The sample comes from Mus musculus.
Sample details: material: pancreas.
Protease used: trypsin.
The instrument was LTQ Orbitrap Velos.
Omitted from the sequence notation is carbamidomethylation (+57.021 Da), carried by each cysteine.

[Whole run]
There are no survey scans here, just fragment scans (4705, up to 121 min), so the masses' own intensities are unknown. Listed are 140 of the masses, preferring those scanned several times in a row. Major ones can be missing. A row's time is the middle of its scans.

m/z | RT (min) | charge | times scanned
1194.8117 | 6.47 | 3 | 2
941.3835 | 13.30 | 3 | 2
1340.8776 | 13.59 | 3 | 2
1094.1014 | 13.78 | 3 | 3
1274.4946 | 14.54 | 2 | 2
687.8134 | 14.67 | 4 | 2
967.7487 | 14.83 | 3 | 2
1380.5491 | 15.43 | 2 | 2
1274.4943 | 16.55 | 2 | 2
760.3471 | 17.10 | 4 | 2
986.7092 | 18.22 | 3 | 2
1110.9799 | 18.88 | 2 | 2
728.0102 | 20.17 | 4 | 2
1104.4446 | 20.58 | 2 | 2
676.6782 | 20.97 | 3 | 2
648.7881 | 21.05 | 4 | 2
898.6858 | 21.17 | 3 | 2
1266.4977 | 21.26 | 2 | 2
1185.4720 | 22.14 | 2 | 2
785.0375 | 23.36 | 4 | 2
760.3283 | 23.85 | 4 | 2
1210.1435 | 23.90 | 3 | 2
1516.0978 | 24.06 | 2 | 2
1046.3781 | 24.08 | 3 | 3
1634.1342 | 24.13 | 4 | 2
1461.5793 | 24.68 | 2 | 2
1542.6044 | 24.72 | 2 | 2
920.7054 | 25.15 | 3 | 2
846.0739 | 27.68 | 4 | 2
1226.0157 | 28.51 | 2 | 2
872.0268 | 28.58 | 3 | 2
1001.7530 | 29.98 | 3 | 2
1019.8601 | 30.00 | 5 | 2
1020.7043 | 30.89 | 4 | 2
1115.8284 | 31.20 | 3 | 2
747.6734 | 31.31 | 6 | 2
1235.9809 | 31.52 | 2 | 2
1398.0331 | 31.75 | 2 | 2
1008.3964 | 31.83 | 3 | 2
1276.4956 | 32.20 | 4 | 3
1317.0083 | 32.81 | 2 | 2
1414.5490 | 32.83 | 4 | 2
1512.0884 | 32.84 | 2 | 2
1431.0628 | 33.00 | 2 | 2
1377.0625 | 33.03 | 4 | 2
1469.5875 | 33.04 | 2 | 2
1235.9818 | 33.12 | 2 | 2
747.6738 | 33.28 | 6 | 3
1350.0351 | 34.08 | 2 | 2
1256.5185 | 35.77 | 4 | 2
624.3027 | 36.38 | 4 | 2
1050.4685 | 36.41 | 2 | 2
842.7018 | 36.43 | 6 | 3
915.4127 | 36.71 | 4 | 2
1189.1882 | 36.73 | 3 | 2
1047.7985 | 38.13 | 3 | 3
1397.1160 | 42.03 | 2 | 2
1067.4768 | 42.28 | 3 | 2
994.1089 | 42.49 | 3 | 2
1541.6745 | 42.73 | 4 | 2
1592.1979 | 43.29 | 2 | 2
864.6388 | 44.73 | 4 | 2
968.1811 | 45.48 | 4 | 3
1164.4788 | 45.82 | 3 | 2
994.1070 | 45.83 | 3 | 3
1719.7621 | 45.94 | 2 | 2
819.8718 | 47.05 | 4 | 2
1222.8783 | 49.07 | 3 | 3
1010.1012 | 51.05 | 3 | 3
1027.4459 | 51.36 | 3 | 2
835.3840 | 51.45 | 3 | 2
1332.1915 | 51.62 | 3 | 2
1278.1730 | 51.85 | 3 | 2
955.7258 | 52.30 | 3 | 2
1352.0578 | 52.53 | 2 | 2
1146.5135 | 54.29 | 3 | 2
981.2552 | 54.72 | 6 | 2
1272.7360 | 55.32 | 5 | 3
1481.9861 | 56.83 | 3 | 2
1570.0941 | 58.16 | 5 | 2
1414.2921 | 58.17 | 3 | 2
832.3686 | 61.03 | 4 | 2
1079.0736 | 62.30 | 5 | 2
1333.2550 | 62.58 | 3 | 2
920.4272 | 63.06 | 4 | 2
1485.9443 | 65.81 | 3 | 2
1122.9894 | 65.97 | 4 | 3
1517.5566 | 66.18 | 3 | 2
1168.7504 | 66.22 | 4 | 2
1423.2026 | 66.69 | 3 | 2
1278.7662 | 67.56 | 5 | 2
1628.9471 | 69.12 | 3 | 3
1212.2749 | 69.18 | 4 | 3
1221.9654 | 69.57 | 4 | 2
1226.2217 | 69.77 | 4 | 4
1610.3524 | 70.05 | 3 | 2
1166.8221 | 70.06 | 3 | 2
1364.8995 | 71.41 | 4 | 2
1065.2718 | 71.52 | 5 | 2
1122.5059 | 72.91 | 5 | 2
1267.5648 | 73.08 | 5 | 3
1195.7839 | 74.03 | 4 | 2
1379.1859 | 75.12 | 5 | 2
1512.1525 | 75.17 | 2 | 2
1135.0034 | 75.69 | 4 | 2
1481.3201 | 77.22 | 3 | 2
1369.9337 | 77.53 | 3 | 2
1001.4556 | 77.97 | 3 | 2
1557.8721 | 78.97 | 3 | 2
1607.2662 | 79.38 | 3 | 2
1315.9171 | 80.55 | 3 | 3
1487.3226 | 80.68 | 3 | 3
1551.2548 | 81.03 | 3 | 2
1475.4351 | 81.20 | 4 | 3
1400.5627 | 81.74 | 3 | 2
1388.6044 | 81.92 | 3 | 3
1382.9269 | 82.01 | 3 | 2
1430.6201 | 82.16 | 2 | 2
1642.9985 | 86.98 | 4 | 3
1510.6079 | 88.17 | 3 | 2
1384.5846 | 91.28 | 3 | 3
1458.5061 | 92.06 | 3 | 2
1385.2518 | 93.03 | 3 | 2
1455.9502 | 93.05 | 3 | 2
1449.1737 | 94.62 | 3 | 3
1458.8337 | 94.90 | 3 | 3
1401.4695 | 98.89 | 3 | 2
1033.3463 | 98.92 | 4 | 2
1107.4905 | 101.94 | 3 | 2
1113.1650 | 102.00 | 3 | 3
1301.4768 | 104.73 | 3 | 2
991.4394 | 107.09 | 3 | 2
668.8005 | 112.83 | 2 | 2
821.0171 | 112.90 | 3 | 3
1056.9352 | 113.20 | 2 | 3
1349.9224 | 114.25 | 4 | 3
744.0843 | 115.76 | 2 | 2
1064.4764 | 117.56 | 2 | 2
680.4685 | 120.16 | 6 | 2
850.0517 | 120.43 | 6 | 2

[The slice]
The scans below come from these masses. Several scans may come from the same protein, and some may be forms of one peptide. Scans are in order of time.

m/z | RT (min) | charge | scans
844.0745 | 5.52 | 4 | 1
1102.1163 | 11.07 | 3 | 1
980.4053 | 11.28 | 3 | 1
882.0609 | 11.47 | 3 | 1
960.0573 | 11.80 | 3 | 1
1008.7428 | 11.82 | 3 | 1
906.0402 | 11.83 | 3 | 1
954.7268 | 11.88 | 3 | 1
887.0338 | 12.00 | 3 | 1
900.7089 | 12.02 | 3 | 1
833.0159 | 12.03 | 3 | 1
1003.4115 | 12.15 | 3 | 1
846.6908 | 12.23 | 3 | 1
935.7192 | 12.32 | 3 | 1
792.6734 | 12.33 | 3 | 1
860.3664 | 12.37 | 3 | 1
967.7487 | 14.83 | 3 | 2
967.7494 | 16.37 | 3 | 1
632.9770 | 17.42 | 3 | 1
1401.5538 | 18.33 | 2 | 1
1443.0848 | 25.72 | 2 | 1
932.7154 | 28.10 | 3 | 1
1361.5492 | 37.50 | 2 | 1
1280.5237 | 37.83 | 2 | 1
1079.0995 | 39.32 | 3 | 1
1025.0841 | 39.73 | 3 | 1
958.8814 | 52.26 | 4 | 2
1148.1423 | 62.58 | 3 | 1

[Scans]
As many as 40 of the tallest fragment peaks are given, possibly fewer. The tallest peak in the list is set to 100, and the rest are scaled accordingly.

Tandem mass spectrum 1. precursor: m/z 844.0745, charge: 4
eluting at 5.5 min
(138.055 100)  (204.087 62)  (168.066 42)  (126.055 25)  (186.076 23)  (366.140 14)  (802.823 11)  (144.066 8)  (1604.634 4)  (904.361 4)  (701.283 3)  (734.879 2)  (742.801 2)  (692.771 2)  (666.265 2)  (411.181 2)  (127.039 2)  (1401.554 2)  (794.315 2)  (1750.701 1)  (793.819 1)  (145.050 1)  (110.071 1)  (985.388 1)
Interpretation: none found

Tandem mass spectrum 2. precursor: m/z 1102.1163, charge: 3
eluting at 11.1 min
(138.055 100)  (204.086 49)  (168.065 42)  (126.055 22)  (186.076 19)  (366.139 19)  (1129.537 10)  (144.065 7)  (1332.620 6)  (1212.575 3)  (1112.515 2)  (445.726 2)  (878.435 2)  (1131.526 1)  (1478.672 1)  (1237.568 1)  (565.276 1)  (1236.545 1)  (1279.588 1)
Interpretation: no peptide assigned

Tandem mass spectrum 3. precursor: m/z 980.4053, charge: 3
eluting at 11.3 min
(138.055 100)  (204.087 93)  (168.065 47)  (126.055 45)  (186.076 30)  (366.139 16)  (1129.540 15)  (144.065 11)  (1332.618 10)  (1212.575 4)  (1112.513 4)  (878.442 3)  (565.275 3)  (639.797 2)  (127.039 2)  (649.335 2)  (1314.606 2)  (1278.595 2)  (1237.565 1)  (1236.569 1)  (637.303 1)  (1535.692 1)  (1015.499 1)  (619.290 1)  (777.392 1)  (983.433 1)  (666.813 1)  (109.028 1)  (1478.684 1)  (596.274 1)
Interpretation: N[Glycan:HexNAc5Hex4Fuc1]HTQGVCSVK [very likely]
Explained peaks: 138.06 -> ox HexNAc fragment, 144.07 -> ox HexNAc fragment, 168.07 -> ox HexNAc-2H2O, 186.08 -> ox HexNAc-H2O, 204.09 -> ox HexNAc, 366.14 -> ox HexHexNAc, 565.28 -> Y0 2+, 619.29 -> b6-H2O, 637.30 -> b6, 649.34 -> y6, 666.81 -> Y1 2+, 777.39 -> y7, 878.44 -> y8, 983.43 -> b9, 1015.50 -> y9, 1129.54 -> Y0, 1332.62 -> Y1, 1478.68 -> Y1+Fuc, 1535.69 -> Y2

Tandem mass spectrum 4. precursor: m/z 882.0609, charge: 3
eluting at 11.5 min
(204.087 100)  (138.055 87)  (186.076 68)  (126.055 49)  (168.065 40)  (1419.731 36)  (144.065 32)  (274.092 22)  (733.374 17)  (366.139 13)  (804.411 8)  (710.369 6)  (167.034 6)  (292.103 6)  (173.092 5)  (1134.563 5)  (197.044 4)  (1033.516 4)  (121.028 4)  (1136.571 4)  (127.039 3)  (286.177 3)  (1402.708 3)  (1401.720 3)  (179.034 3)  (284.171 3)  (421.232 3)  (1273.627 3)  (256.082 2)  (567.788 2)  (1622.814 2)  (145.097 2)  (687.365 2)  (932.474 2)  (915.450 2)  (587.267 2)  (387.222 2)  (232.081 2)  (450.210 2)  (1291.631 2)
Interpretation: TAITTQAPNTHHK, carrying O-linked sugar of composition HexNAc3Hex2NeuAc1 (+1224.439 Da) at an undetermined site [very likely]
Explained peaks: 138.06 -> ox HexNAc fragment, 144.07 -> ox HexNAc fragment, 145.10 -> a2, 168.07 -> ox HexNAc-2H2O, 173.09 -> b2, 186.08 -> ox HexNAc-H2O, 204.09 -> ox HexNAc, 274.09 -> ox NeuAc-H2O, 284.17 -> y2, 286.18 -> b3, 292.10 -> ox NeuAc, 366.14 -> ox HexHexNAc, 387.22 -> b4, 421.23 -> y3, 450.21 -> internal-PNTH, 567.79 -> y10 2+, 587.27 -> internal-PNTHH, 687.37 -> b7, 710.37 -> Y0 2+, 733.37 -> y6, 804.41 -> y7, 915.45 -> y8-NH3, 932.47 -> y8, 1033.52 -> y9, 1134.56 -> y10, 1136.57 -> b11, 1273.63 -> b12, 1419.73 -> Y0, 1622.81 -> Y1

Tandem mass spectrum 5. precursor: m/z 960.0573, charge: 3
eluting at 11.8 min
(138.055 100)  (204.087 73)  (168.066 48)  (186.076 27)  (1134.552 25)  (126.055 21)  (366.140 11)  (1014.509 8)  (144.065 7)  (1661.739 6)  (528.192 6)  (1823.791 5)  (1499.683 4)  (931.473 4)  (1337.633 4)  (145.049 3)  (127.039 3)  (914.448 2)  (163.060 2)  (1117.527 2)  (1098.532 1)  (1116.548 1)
Interpretation: none found

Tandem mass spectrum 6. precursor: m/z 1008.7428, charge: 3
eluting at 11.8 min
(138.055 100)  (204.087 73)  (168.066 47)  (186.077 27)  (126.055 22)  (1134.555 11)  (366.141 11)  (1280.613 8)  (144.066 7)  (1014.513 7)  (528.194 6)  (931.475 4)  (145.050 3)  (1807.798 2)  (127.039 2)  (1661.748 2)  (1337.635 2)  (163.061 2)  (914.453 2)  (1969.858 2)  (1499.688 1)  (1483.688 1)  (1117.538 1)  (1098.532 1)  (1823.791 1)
Interpretation: unknown

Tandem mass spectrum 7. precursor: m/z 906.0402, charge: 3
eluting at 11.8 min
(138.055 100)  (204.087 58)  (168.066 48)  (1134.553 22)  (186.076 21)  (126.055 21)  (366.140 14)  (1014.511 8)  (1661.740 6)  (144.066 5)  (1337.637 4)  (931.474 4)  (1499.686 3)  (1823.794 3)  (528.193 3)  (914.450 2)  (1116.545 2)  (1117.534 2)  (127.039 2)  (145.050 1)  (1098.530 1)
Interpretation: no peptide assigned

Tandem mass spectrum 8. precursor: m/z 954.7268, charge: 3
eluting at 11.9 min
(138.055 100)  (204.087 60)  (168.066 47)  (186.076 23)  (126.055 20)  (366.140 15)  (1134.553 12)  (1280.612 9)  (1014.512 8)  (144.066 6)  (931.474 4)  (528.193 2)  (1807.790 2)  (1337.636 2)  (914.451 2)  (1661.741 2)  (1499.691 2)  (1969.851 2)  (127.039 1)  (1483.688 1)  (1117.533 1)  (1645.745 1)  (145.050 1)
Interpretation: unassigned

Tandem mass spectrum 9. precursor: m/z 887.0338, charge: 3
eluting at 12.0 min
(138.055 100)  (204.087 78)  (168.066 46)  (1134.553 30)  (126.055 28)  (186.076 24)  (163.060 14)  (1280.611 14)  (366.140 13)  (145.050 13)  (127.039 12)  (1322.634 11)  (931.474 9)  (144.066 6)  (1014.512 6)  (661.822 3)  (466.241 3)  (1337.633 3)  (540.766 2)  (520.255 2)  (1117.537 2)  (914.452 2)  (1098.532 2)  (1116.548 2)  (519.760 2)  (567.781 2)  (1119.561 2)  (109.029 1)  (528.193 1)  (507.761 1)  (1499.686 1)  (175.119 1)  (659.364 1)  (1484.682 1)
Interpretation: N[Glycan:HexNAc3Hex6Fuc1]GTHAIYR [very likely]
Explained peaks: 138.06 -> ox HexNAc fragment, 144.07 -> ox HexNAc fragment, 168.07 -> ox HexNAc-2H2O, 175.12 -> y1, 186.08 -> ox HexNAc-H2O, 204.09 -> ox HexNAc, 366.14 -> ox HexHexNAc, 466.24 -> Y0 2+, 528.19 -> ox Hex2HexNAc, 567.78 -> Y1 2+, 659.36 -> y5, 931.47 -> Y0, 1134.55 -> Y1, 1280.61 -> Y1+Fuc, 1337.63 -> Y2, 1499.69 -> Y3

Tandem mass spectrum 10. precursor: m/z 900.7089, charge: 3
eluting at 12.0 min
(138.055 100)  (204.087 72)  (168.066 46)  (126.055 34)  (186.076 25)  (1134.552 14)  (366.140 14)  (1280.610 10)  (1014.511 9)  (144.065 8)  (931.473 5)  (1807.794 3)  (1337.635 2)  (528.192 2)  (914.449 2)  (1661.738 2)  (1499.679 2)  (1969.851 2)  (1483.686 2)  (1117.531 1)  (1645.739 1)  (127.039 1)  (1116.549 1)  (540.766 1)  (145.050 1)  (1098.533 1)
Interpretation: no confident match

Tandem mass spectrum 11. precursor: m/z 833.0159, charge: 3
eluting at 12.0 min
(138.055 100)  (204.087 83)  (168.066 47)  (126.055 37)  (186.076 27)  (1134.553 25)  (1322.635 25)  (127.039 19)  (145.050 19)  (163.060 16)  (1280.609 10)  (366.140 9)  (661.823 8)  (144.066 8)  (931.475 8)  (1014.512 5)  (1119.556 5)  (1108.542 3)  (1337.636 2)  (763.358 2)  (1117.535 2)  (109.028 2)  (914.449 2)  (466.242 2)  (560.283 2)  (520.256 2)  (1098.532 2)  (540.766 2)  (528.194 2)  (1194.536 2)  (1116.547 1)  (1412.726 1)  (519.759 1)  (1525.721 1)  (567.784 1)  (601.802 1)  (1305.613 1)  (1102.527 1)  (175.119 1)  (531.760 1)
Interpretation: not identified

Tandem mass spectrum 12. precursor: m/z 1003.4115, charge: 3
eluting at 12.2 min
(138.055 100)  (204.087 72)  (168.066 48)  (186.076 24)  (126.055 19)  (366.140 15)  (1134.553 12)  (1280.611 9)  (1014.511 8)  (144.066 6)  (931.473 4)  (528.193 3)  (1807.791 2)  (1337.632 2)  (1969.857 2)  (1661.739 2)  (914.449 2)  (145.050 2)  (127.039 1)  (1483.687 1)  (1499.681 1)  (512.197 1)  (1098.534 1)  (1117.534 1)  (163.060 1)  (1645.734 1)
Interpretation: none found

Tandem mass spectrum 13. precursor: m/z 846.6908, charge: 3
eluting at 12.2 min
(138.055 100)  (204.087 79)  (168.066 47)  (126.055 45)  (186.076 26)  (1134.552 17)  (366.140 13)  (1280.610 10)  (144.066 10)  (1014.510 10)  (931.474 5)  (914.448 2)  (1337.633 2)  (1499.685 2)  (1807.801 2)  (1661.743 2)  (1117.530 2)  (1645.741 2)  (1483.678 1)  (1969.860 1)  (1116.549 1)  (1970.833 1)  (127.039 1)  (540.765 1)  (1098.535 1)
Interpretation: unknown

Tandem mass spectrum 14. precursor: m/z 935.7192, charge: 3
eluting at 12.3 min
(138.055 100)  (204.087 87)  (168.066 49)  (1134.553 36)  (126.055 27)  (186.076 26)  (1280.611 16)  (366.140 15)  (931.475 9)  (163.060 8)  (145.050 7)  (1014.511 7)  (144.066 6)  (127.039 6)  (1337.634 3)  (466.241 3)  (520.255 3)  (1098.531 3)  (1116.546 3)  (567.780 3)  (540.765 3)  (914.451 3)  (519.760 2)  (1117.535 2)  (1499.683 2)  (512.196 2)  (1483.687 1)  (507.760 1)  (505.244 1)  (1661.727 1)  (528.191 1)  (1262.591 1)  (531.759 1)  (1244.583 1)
Interpretation: no peptide assigned

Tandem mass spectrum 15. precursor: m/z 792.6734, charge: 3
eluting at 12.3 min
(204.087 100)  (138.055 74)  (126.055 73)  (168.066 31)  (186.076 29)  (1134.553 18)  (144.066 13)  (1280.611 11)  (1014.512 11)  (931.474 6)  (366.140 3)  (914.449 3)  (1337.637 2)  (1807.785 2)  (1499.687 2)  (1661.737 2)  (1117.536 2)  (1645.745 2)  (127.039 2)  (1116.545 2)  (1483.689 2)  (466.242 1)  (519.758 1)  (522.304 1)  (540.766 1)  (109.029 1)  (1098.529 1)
Interpretation: no peptide assigned

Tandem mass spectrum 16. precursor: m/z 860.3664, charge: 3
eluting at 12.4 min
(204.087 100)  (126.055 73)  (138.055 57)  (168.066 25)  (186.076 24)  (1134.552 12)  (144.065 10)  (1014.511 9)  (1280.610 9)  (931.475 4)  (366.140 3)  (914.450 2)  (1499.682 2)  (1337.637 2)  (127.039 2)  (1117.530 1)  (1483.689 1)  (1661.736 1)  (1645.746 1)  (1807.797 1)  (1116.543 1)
Interpretation: none found

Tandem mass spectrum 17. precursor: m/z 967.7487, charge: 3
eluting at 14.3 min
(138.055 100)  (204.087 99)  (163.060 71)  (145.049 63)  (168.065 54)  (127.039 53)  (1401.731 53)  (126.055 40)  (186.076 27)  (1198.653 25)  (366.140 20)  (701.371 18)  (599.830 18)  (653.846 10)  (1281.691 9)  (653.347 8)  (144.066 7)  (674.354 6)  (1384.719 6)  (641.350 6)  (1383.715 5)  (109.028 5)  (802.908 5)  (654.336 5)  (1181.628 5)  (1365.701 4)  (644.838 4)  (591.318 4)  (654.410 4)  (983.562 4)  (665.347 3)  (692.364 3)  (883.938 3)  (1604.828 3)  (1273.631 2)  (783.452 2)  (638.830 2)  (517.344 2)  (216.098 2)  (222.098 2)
Interpretation: N[Glycan:HexNAc2Hex8]TSLEHTRLK [very likely]
Explained peaks: 138.06 -> ox HexNAc fragment, 144.07 -> ox HexNAc fragment, 168.07 -> ox HexNAc-2H2O, 186.08 -> ox HexNAc-H2O, 204.09 -> ox HexNAc, 216.10 -> b2, 366.14 -> ox HexHexNAc, 517.34 -> y4, 599.83 -> Y0 2+, 654.41 -> y5, 701.37 -> Y1 2+, 783.45 -> y6, 802.91 -> Y2 2+, 883.94 -> Y3 2+, 983.56 -> y8, 1198.65 -> Y0, 1401.73 -> Y1, 1604.83 -> Y2

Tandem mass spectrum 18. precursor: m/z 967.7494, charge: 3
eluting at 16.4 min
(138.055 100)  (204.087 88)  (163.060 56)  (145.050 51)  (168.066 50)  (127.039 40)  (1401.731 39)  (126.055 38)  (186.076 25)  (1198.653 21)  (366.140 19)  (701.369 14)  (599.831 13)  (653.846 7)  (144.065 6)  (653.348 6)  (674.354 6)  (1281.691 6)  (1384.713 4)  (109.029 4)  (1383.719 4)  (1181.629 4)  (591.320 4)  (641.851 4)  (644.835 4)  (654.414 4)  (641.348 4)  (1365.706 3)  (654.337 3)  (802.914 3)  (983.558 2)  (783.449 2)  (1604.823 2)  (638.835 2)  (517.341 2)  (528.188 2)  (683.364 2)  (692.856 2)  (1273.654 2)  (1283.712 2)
Interpretation: N[Glycan:HexNAc2Hex8]TSLEHTRLK [very likely]
Explained peaks: 138.06 -> ox HexNAc fragment, 144.07 -> ox HexNAc fragment, 168.07 -> ox HexNAc-2H2O, 186.08 -> ox HexNAc-H2O, 204.09 -> ox HexNAc, 366.14 -> ox HexHexNAc, 517.34 -> y4, 528.19 -> ox Hex2HexNAc, 599.83 -> Y0 2+, 654.41 -> y5, 701.37 -> Y1 2+, 783.45 -> y6, 802.91 -> Y2 2+, 983.56 -> y8, 1198.65 -> Y0, 1401.73 -> Y1, 1604.82 -> Y2

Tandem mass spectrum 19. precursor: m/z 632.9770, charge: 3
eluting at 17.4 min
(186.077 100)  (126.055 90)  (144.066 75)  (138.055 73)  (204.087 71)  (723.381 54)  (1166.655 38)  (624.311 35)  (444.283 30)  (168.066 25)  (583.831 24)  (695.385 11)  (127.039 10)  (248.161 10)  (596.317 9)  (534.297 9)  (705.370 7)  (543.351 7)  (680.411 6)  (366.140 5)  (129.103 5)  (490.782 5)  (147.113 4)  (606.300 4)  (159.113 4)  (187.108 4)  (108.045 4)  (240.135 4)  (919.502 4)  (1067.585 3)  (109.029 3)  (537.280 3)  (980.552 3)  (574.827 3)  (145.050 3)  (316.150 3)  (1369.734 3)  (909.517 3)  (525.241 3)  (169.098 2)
Interpretation: VSATQHVPVTK + O-linked sugar of composition HexNAc2Hex2 (+730.264 Da) (site open) [very likely]
Explained peaks: 129.10 -> y1-H2O, 138.06 -> ox HexNAc fragment, 144.07 -> ox HexNAc fragment, 147.11 -> y1, 159.11 -> a2, 168.07 -> ox HexNAc-2H2O, 169.10 -> b2-H2O, 186.08 -> ox HexNAc-H2O, 187.11 -> b2, 204.09 -> ox HexNAc, 240.14 -> b3-H2O, 248.16 -> y2, 366.14 -> ox HexHexNAc, 444.28 -> y4, 490.78 -> y9 2+, 534.30 -> y10 2+, 543.35 -> y5, 583.83 -> Y0 2+, 596.32 -> a6, 606.30 -> b6-H2O, 624.31 -> b6, 680.41 -> y6, 695.39 -> a7, 705.37 -> b7-H2O, 723.38 -> b7, 909.52 -> y8, 919.50 -> b9, 980.55 -> y9, 1067.59 -> y10, 1166.66 -> Y0, 1369.73 -> Y1

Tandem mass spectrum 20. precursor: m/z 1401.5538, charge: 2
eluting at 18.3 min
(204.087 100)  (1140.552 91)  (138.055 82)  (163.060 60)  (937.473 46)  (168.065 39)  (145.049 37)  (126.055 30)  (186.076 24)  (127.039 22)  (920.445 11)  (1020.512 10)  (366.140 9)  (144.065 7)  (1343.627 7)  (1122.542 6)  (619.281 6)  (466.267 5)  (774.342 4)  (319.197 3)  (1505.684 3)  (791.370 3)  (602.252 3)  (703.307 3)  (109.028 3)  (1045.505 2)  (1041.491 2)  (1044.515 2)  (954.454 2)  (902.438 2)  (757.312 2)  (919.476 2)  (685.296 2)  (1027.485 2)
Interpretation: VSNGN[Glycan:HexNAc2Hex9]FTAK [very likely]
Explained peaks: 138.06 -> ox HexNAc fragment, 144.07 -> ox HexNAc fragment, 168.07 -> ox HexNAc-2H2O, 186.08 -> ox HexNAc-H2O, 204.09 -> ox HexNAc, 319.20 -> y3, 366.14 -> ox HexHexNAc, 466.27 -> y4, 602.25 -> b6-NH3, 619.28 -> b6, 703.31 -> b7-NH3, 774.34 -> b8-NH3, 791.37 -> b8, 937.47 -> Y0, 1140.55 -> Y1, 1343.63 -> Y2, 1505.68 -> Y3

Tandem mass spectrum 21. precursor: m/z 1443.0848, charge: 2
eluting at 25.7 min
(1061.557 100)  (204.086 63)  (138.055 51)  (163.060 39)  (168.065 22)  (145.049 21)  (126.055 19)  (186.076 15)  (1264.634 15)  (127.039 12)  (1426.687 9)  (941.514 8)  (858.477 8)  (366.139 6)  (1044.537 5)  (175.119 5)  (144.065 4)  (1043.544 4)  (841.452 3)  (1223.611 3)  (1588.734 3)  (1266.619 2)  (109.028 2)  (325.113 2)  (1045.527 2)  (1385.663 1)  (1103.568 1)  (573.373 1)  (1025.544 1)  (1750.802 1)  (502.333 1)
Interpretation: NGN[Glycan:HexNAc2Hex10]ATLLR [very likely]
Explained peaks: 138.06 -> ox HexNAc fragment, 144.07 -> ox HexNAc fragment, 168.07 -> ox HexNAc-2H2O, 175.12 -> y1, 186.08 -> ox HexNAc-H2O, 204.09 -> ox HexNAc, 366.14 -> ox HexHexNAc, 502.33 -> y4, 573.37 -> y5, 858.48 -> Y0, 1061.56 -> Y1, 1264.63 -> Y2, 1426.69 -> Y3, 1588.73 -> Y4, 1750.80 -> Y5

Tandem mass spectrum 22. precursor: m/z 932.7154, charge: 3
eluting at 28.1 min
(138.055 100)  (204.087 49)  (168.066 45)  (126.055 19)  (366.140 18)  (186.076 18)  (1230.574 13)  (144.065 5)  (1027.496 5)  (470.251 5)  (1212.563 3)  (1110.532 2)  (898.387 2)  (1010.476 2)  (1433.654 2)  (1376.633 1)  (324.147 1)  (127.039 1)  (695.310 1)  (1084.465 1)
Interpretation: EN[Glycan:HexNAc4Hex5Fuc1]NSIHWK [very likely]
Explained peaks: 138.06 -> ox HexNAc fragment, 144.07 -> ox HexNAc fragment, 168.07 -> ox HexNAc-2H2O, 186.08 -> ox HexNAc-H2O, 204.09 -> ox HexNAc, 324.15 -> internal-HW, 366.14 -> ox HexHexNAc, 470.25 -> y3, 695.31 -> b6, 1027.50 -> Y0, 1230.57 -> Y1, 1376.63 -> Y1+Fuc, 1433.65 -> Y2

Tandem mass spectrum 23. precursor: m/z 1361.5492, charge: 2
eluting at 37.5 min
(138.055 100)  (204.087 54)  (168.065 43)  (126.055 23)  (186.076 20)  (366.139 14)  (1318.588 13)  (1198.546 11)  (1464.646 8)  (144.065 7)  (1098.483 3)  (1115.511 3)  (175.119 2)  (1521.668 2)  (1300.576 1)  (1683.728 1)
Interpretation: unassigned

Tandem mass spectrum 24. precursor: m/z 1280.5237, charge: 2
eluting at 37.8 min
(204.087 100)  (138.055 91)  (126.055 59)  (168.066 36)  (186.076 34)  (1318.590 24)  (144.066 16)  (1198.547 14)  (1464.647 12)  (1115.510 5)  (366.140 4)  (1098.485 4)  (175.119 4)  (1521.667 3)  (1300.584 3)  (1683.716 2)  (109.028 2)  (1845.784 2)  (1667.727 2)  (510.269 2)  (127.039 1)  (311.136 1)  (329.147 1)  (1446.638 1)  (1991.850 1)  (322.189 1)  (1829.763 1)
Interpretation: EAQYN[Glycan:HexNAc4Hex3Fuc1]STFR [very likely]
Explained peaks: 138.06 -> ox HexNAc fragment, 144.07 -> ox HexNAc fragment, 168.07 -> ox HexNAc-2H2O, 175.12 -> y1, 186.08 -> ox HexNAc-H2O, 204.09 -> ox HexNAc, 311.14 -> b3-H2O, 322.19 -> y2, 329.15 -> b3, 366.14 -> ox HexHexNAc, 510.27 -> y4, 1115.51 -> Y0, 1318.59 -> Y1, 1464.65 -> Y1+Fuc, 1521.67 -> Y2, 1667.73 -> Y2+Fuc, 1683.72 -> Y3, 1845.78 -> Y4

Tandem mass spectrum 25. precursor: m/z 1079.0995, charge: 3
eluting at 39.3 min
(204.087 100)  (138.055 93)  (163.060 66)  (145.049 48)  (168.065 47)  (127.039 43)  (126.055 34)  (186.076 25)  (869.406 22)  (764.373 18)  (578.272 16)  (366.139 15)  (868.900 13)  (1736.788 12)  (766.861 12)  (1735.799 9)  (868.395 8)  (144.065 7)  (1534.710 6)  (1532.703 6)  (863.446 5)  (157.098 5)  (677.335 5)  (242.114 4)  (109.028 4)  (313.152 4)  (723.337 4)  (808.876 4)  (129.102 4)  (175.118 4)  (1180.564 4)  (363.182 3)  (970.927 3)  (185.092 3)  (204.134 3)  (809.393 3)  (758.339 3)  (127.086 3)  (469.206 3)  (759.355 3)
Interpretation: SPGAQDN[Glycan:HexNAc2Hex8]VSVSQGMR [very likely]
Explained peaks: 138.06 -> ox HexNAc fragment, 144.07 -> ox HexNAc fragment, 157.10 -> a2, 168.07 -> ox HexNAc-2H2O, 175.12 -> y1, 185.09 -> b2, 186.08 -> ox HexNAc-H2O, 204.09 -> ox HexNAc, 242.11 -> b3, 313.15 -> b4, 363.18 -> y3, 366.14 -> ox HexHexNAc, 469.21 -> internal-PGAQD, 578.27 -> y5, 677.34 -> y6, 723.34 -> y14 2+, 764.37 -> y7, 766.86 -> Y0 2+, 863.45 -> y8, 868.40 -> Y1 2+, 868.90 -> Y1 2+ isotope, 869.41 -> Y1 2+ 2nd isotope, 1532.70 -> Y0, 1735.80 -> Y1, 1736.79 -> Y1 isotope

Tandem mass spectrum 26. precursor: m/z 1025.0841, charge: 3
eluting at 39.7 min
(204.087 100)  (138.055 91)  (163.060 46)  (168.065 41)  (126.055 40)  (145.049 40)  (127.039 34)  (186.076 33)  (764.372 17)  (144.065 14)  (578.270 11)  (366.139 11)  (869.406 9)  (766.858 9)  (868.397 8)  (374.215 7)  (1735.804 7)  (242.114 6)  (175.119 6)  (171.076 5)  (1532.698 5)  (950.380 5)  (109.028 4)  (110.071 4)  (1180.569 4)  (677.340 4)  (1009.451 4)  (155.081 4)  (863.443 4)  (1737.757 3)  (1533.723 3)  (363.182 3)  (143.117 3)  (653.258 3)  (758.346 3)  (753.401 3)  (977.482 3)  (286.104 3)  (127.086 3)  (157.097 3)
Interpretation: SPGAQDN[Glycan:HexNAc2Hex7]VSVSQGMR [very likely]
Explained peaks: 127.09 -> internal-PG-CO, 138.06 -> ox HexNAc fragment, 144.07 -> ox HexNAc fragment, 155.08 -> internal-PG, 157.10 -> a2, 168.07 -> ox HexNAc-2H2O, 175.12 -> y1, 186.08 -> ox HexNAc-H2O, 204.09 -> ox HexNAc, 242.11 -> b3, 363.18 -> y3, 366.14 -> ox HexHexNAc, 578.27 -> y5, 653.26 -> b7-NH3, 677.34 -> y6, 764.37 -> y7, 766.86 -> Y0 2+, 863.44 -> y8, 868.40 -> Y1 2+, 977.48 -> y9, 1735.80 -> Y1

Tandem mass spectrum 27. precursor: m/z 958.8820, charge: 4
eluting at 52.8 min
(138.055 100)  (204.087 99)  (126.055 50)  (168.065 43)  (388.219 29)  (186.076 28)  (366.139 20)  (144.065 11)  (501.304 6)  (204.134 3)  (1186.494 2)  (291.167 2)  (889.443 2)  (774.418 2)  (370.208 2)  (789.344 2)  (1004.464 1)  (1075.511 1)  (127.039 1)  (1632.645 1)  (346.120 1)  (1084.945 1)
Interpretation: GQCGTCTN[Glycan:HexNAc5Hex4]NTADDCILPSGK [very likely]
Explained peaks: 138.06 -> ox HexNAc fragment, 144.07 -> ox HexNAc fragment, 168.07 -> ox HexNAc-2H2O, 186.08 -> ox HexNAc-H2O, 204.09 -> ox HexNAc, 204.13 -> y2, 291.17 -> y3, 346.12 -> b3, 366.14 -> ox HexHexNAc, 370.21 -> y4-H2O, 388.22 -> y4, 501.30 -> y5, 774.42 -> y7, 889.44 -> y8, 1004.46 -> y9, 1075.51 -> y10, 1084.95 -> Y0 2+, 1186.49 -> Y1 2+

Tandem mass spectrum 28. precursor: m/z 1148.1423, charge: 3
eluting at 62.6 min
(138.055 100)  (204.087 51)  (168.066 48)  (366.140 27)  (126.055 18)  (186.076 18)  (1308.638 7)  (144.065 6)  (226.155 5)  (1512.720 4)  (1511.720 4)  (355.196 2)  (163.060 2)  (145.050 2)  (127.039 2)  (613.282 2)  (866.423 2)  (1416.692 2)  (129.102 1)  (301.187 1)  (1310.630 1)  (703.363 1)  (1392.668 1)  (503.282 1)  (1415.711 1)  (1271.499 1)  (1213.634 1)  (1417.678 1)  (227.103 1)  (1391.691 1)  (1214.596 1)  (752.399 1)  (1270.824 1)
Interpretation: NASGIYAEIDGAK with an N-glycan of about 2134 Da, composition not settled [very likely]
Explained peaks: 129.10 -> y1-H2O, 138.06 -> ox HexNAc fragment, 144.07 -> ox HexNAc fragment, 168.07 -> ox HexNAc-2H2O, 186.08 -> ox HexNAc-H2O, 204.09 -> ox HexNAc, 366.14 -> ox HexHexNAc, 503.28 -> y5, 703.36 -> y7, 866.42 -> y8, 1308.64 -> Y0, 1511.72 -> Y1, 1512.72 -> Y1 isotope

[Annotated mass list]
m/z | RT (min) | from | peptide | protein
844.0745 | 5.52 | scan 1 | unassigned | -
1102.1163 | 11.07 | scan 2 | unassigned | -
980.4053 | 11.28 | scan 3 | N[Glycan:HexNAc5Hex4Fuc1]HTQGVCSVK | Muc2
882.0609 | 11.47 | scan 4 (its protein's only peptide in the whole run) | TAITTQAPNTHHK and O-linked sugar of composition HexNAc3Hex2NeuAc1 (+1224.439 Da), position not fixed by the fragments | Defa42 (rests on one peptide)
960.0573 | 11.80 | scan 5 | unassigned | -
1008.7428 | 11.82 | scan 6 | unassigned | -
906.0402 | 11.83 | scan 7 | unassigned | -
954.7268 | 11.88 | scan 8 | unassigned | -
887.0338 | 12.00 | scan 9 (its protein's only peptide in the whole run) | N[Glycan:HexNAc3Hex6Fuc1]GTHAIYR | Gp2 (rests on one peptide)
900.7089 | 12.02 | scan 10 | unassigned | -
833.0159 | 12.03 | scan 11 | unassigned | -
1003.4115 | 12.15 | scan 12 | unassigned | -
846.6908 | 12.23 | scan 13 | unassigned | -
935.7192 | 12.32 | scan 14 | unassigned | -
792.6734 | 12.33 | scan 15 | unassigned | -
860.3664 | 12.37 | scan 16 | unassigned | -
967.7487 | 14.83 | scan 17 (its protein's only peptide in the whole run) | N[Glycan:HexNAc2Hex8]TSLEHTRLK | Tmx3 (rests on one peptide)
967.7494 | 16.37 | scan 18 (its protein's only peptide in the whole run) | N[Glycan:HexNAc2Hex8]TSLEHTRLK | Tmx3 (rests on one peptide)
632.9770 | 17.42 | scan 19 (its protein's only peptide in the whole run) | VSATQHVPVTK + O-linked sugar of composition HexNAc2Hex2 (+730.264 Da) (site open) | Cd55 (rests on one peptide)
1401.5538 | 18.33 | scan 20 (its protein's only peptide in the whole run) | VSNGN[Glycan:HexNAc2Hex9]FTAK | Slc5a1 (rests on one peptide)
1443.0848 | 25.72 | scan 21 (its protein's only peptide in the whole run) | NGN[Glycan:HexNAc2Hex10]ATLLR | H2-D1 (or a close relative) (rests on one peptide)
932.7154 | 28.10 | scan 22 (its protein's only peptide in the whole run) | EN[Glycan:HexNAc4Hex5Fuc1]NSIHWK | Mug1 (rests on one peptide)
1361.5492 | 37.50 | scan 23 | unassigned | -
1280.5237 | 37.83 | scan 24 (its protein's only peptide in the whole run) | EAQYN[Glycan:HexNAc4Hex3Fuc1]STFR | Ig gamma-3 chain C region (P03987) (rests on one peptide)
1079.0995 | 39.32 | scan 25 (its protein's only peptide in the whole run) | SPGAQDN[Glycan:HexNAc2Hex8]VSVSQGMR | Agmo (rests on one peptide)
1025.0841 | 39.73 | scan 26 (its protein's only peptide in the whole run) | SPGAQDN[Glycan:HexNAc2Hex7]VSVSQGMR | Agmo (rests on one peptide)
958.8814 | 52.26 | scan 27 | GQCGTCTN[Glycan:HexNAc5Hex4]NTADDCILPSGK | Muc2
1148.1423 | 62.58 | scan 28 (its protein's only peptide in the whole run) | NASGIYAEIDGAK with an N-glycan of about 2134 Da, composition not settled | Lama4 (rests on one peptide)

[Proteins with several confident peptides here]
- Scans 3 and 27: 2 peptides of Mucin-2 (Muc2, Q80Z19). These scans cover residues 4021-4040 and 4149-4158 of its 4576 residues.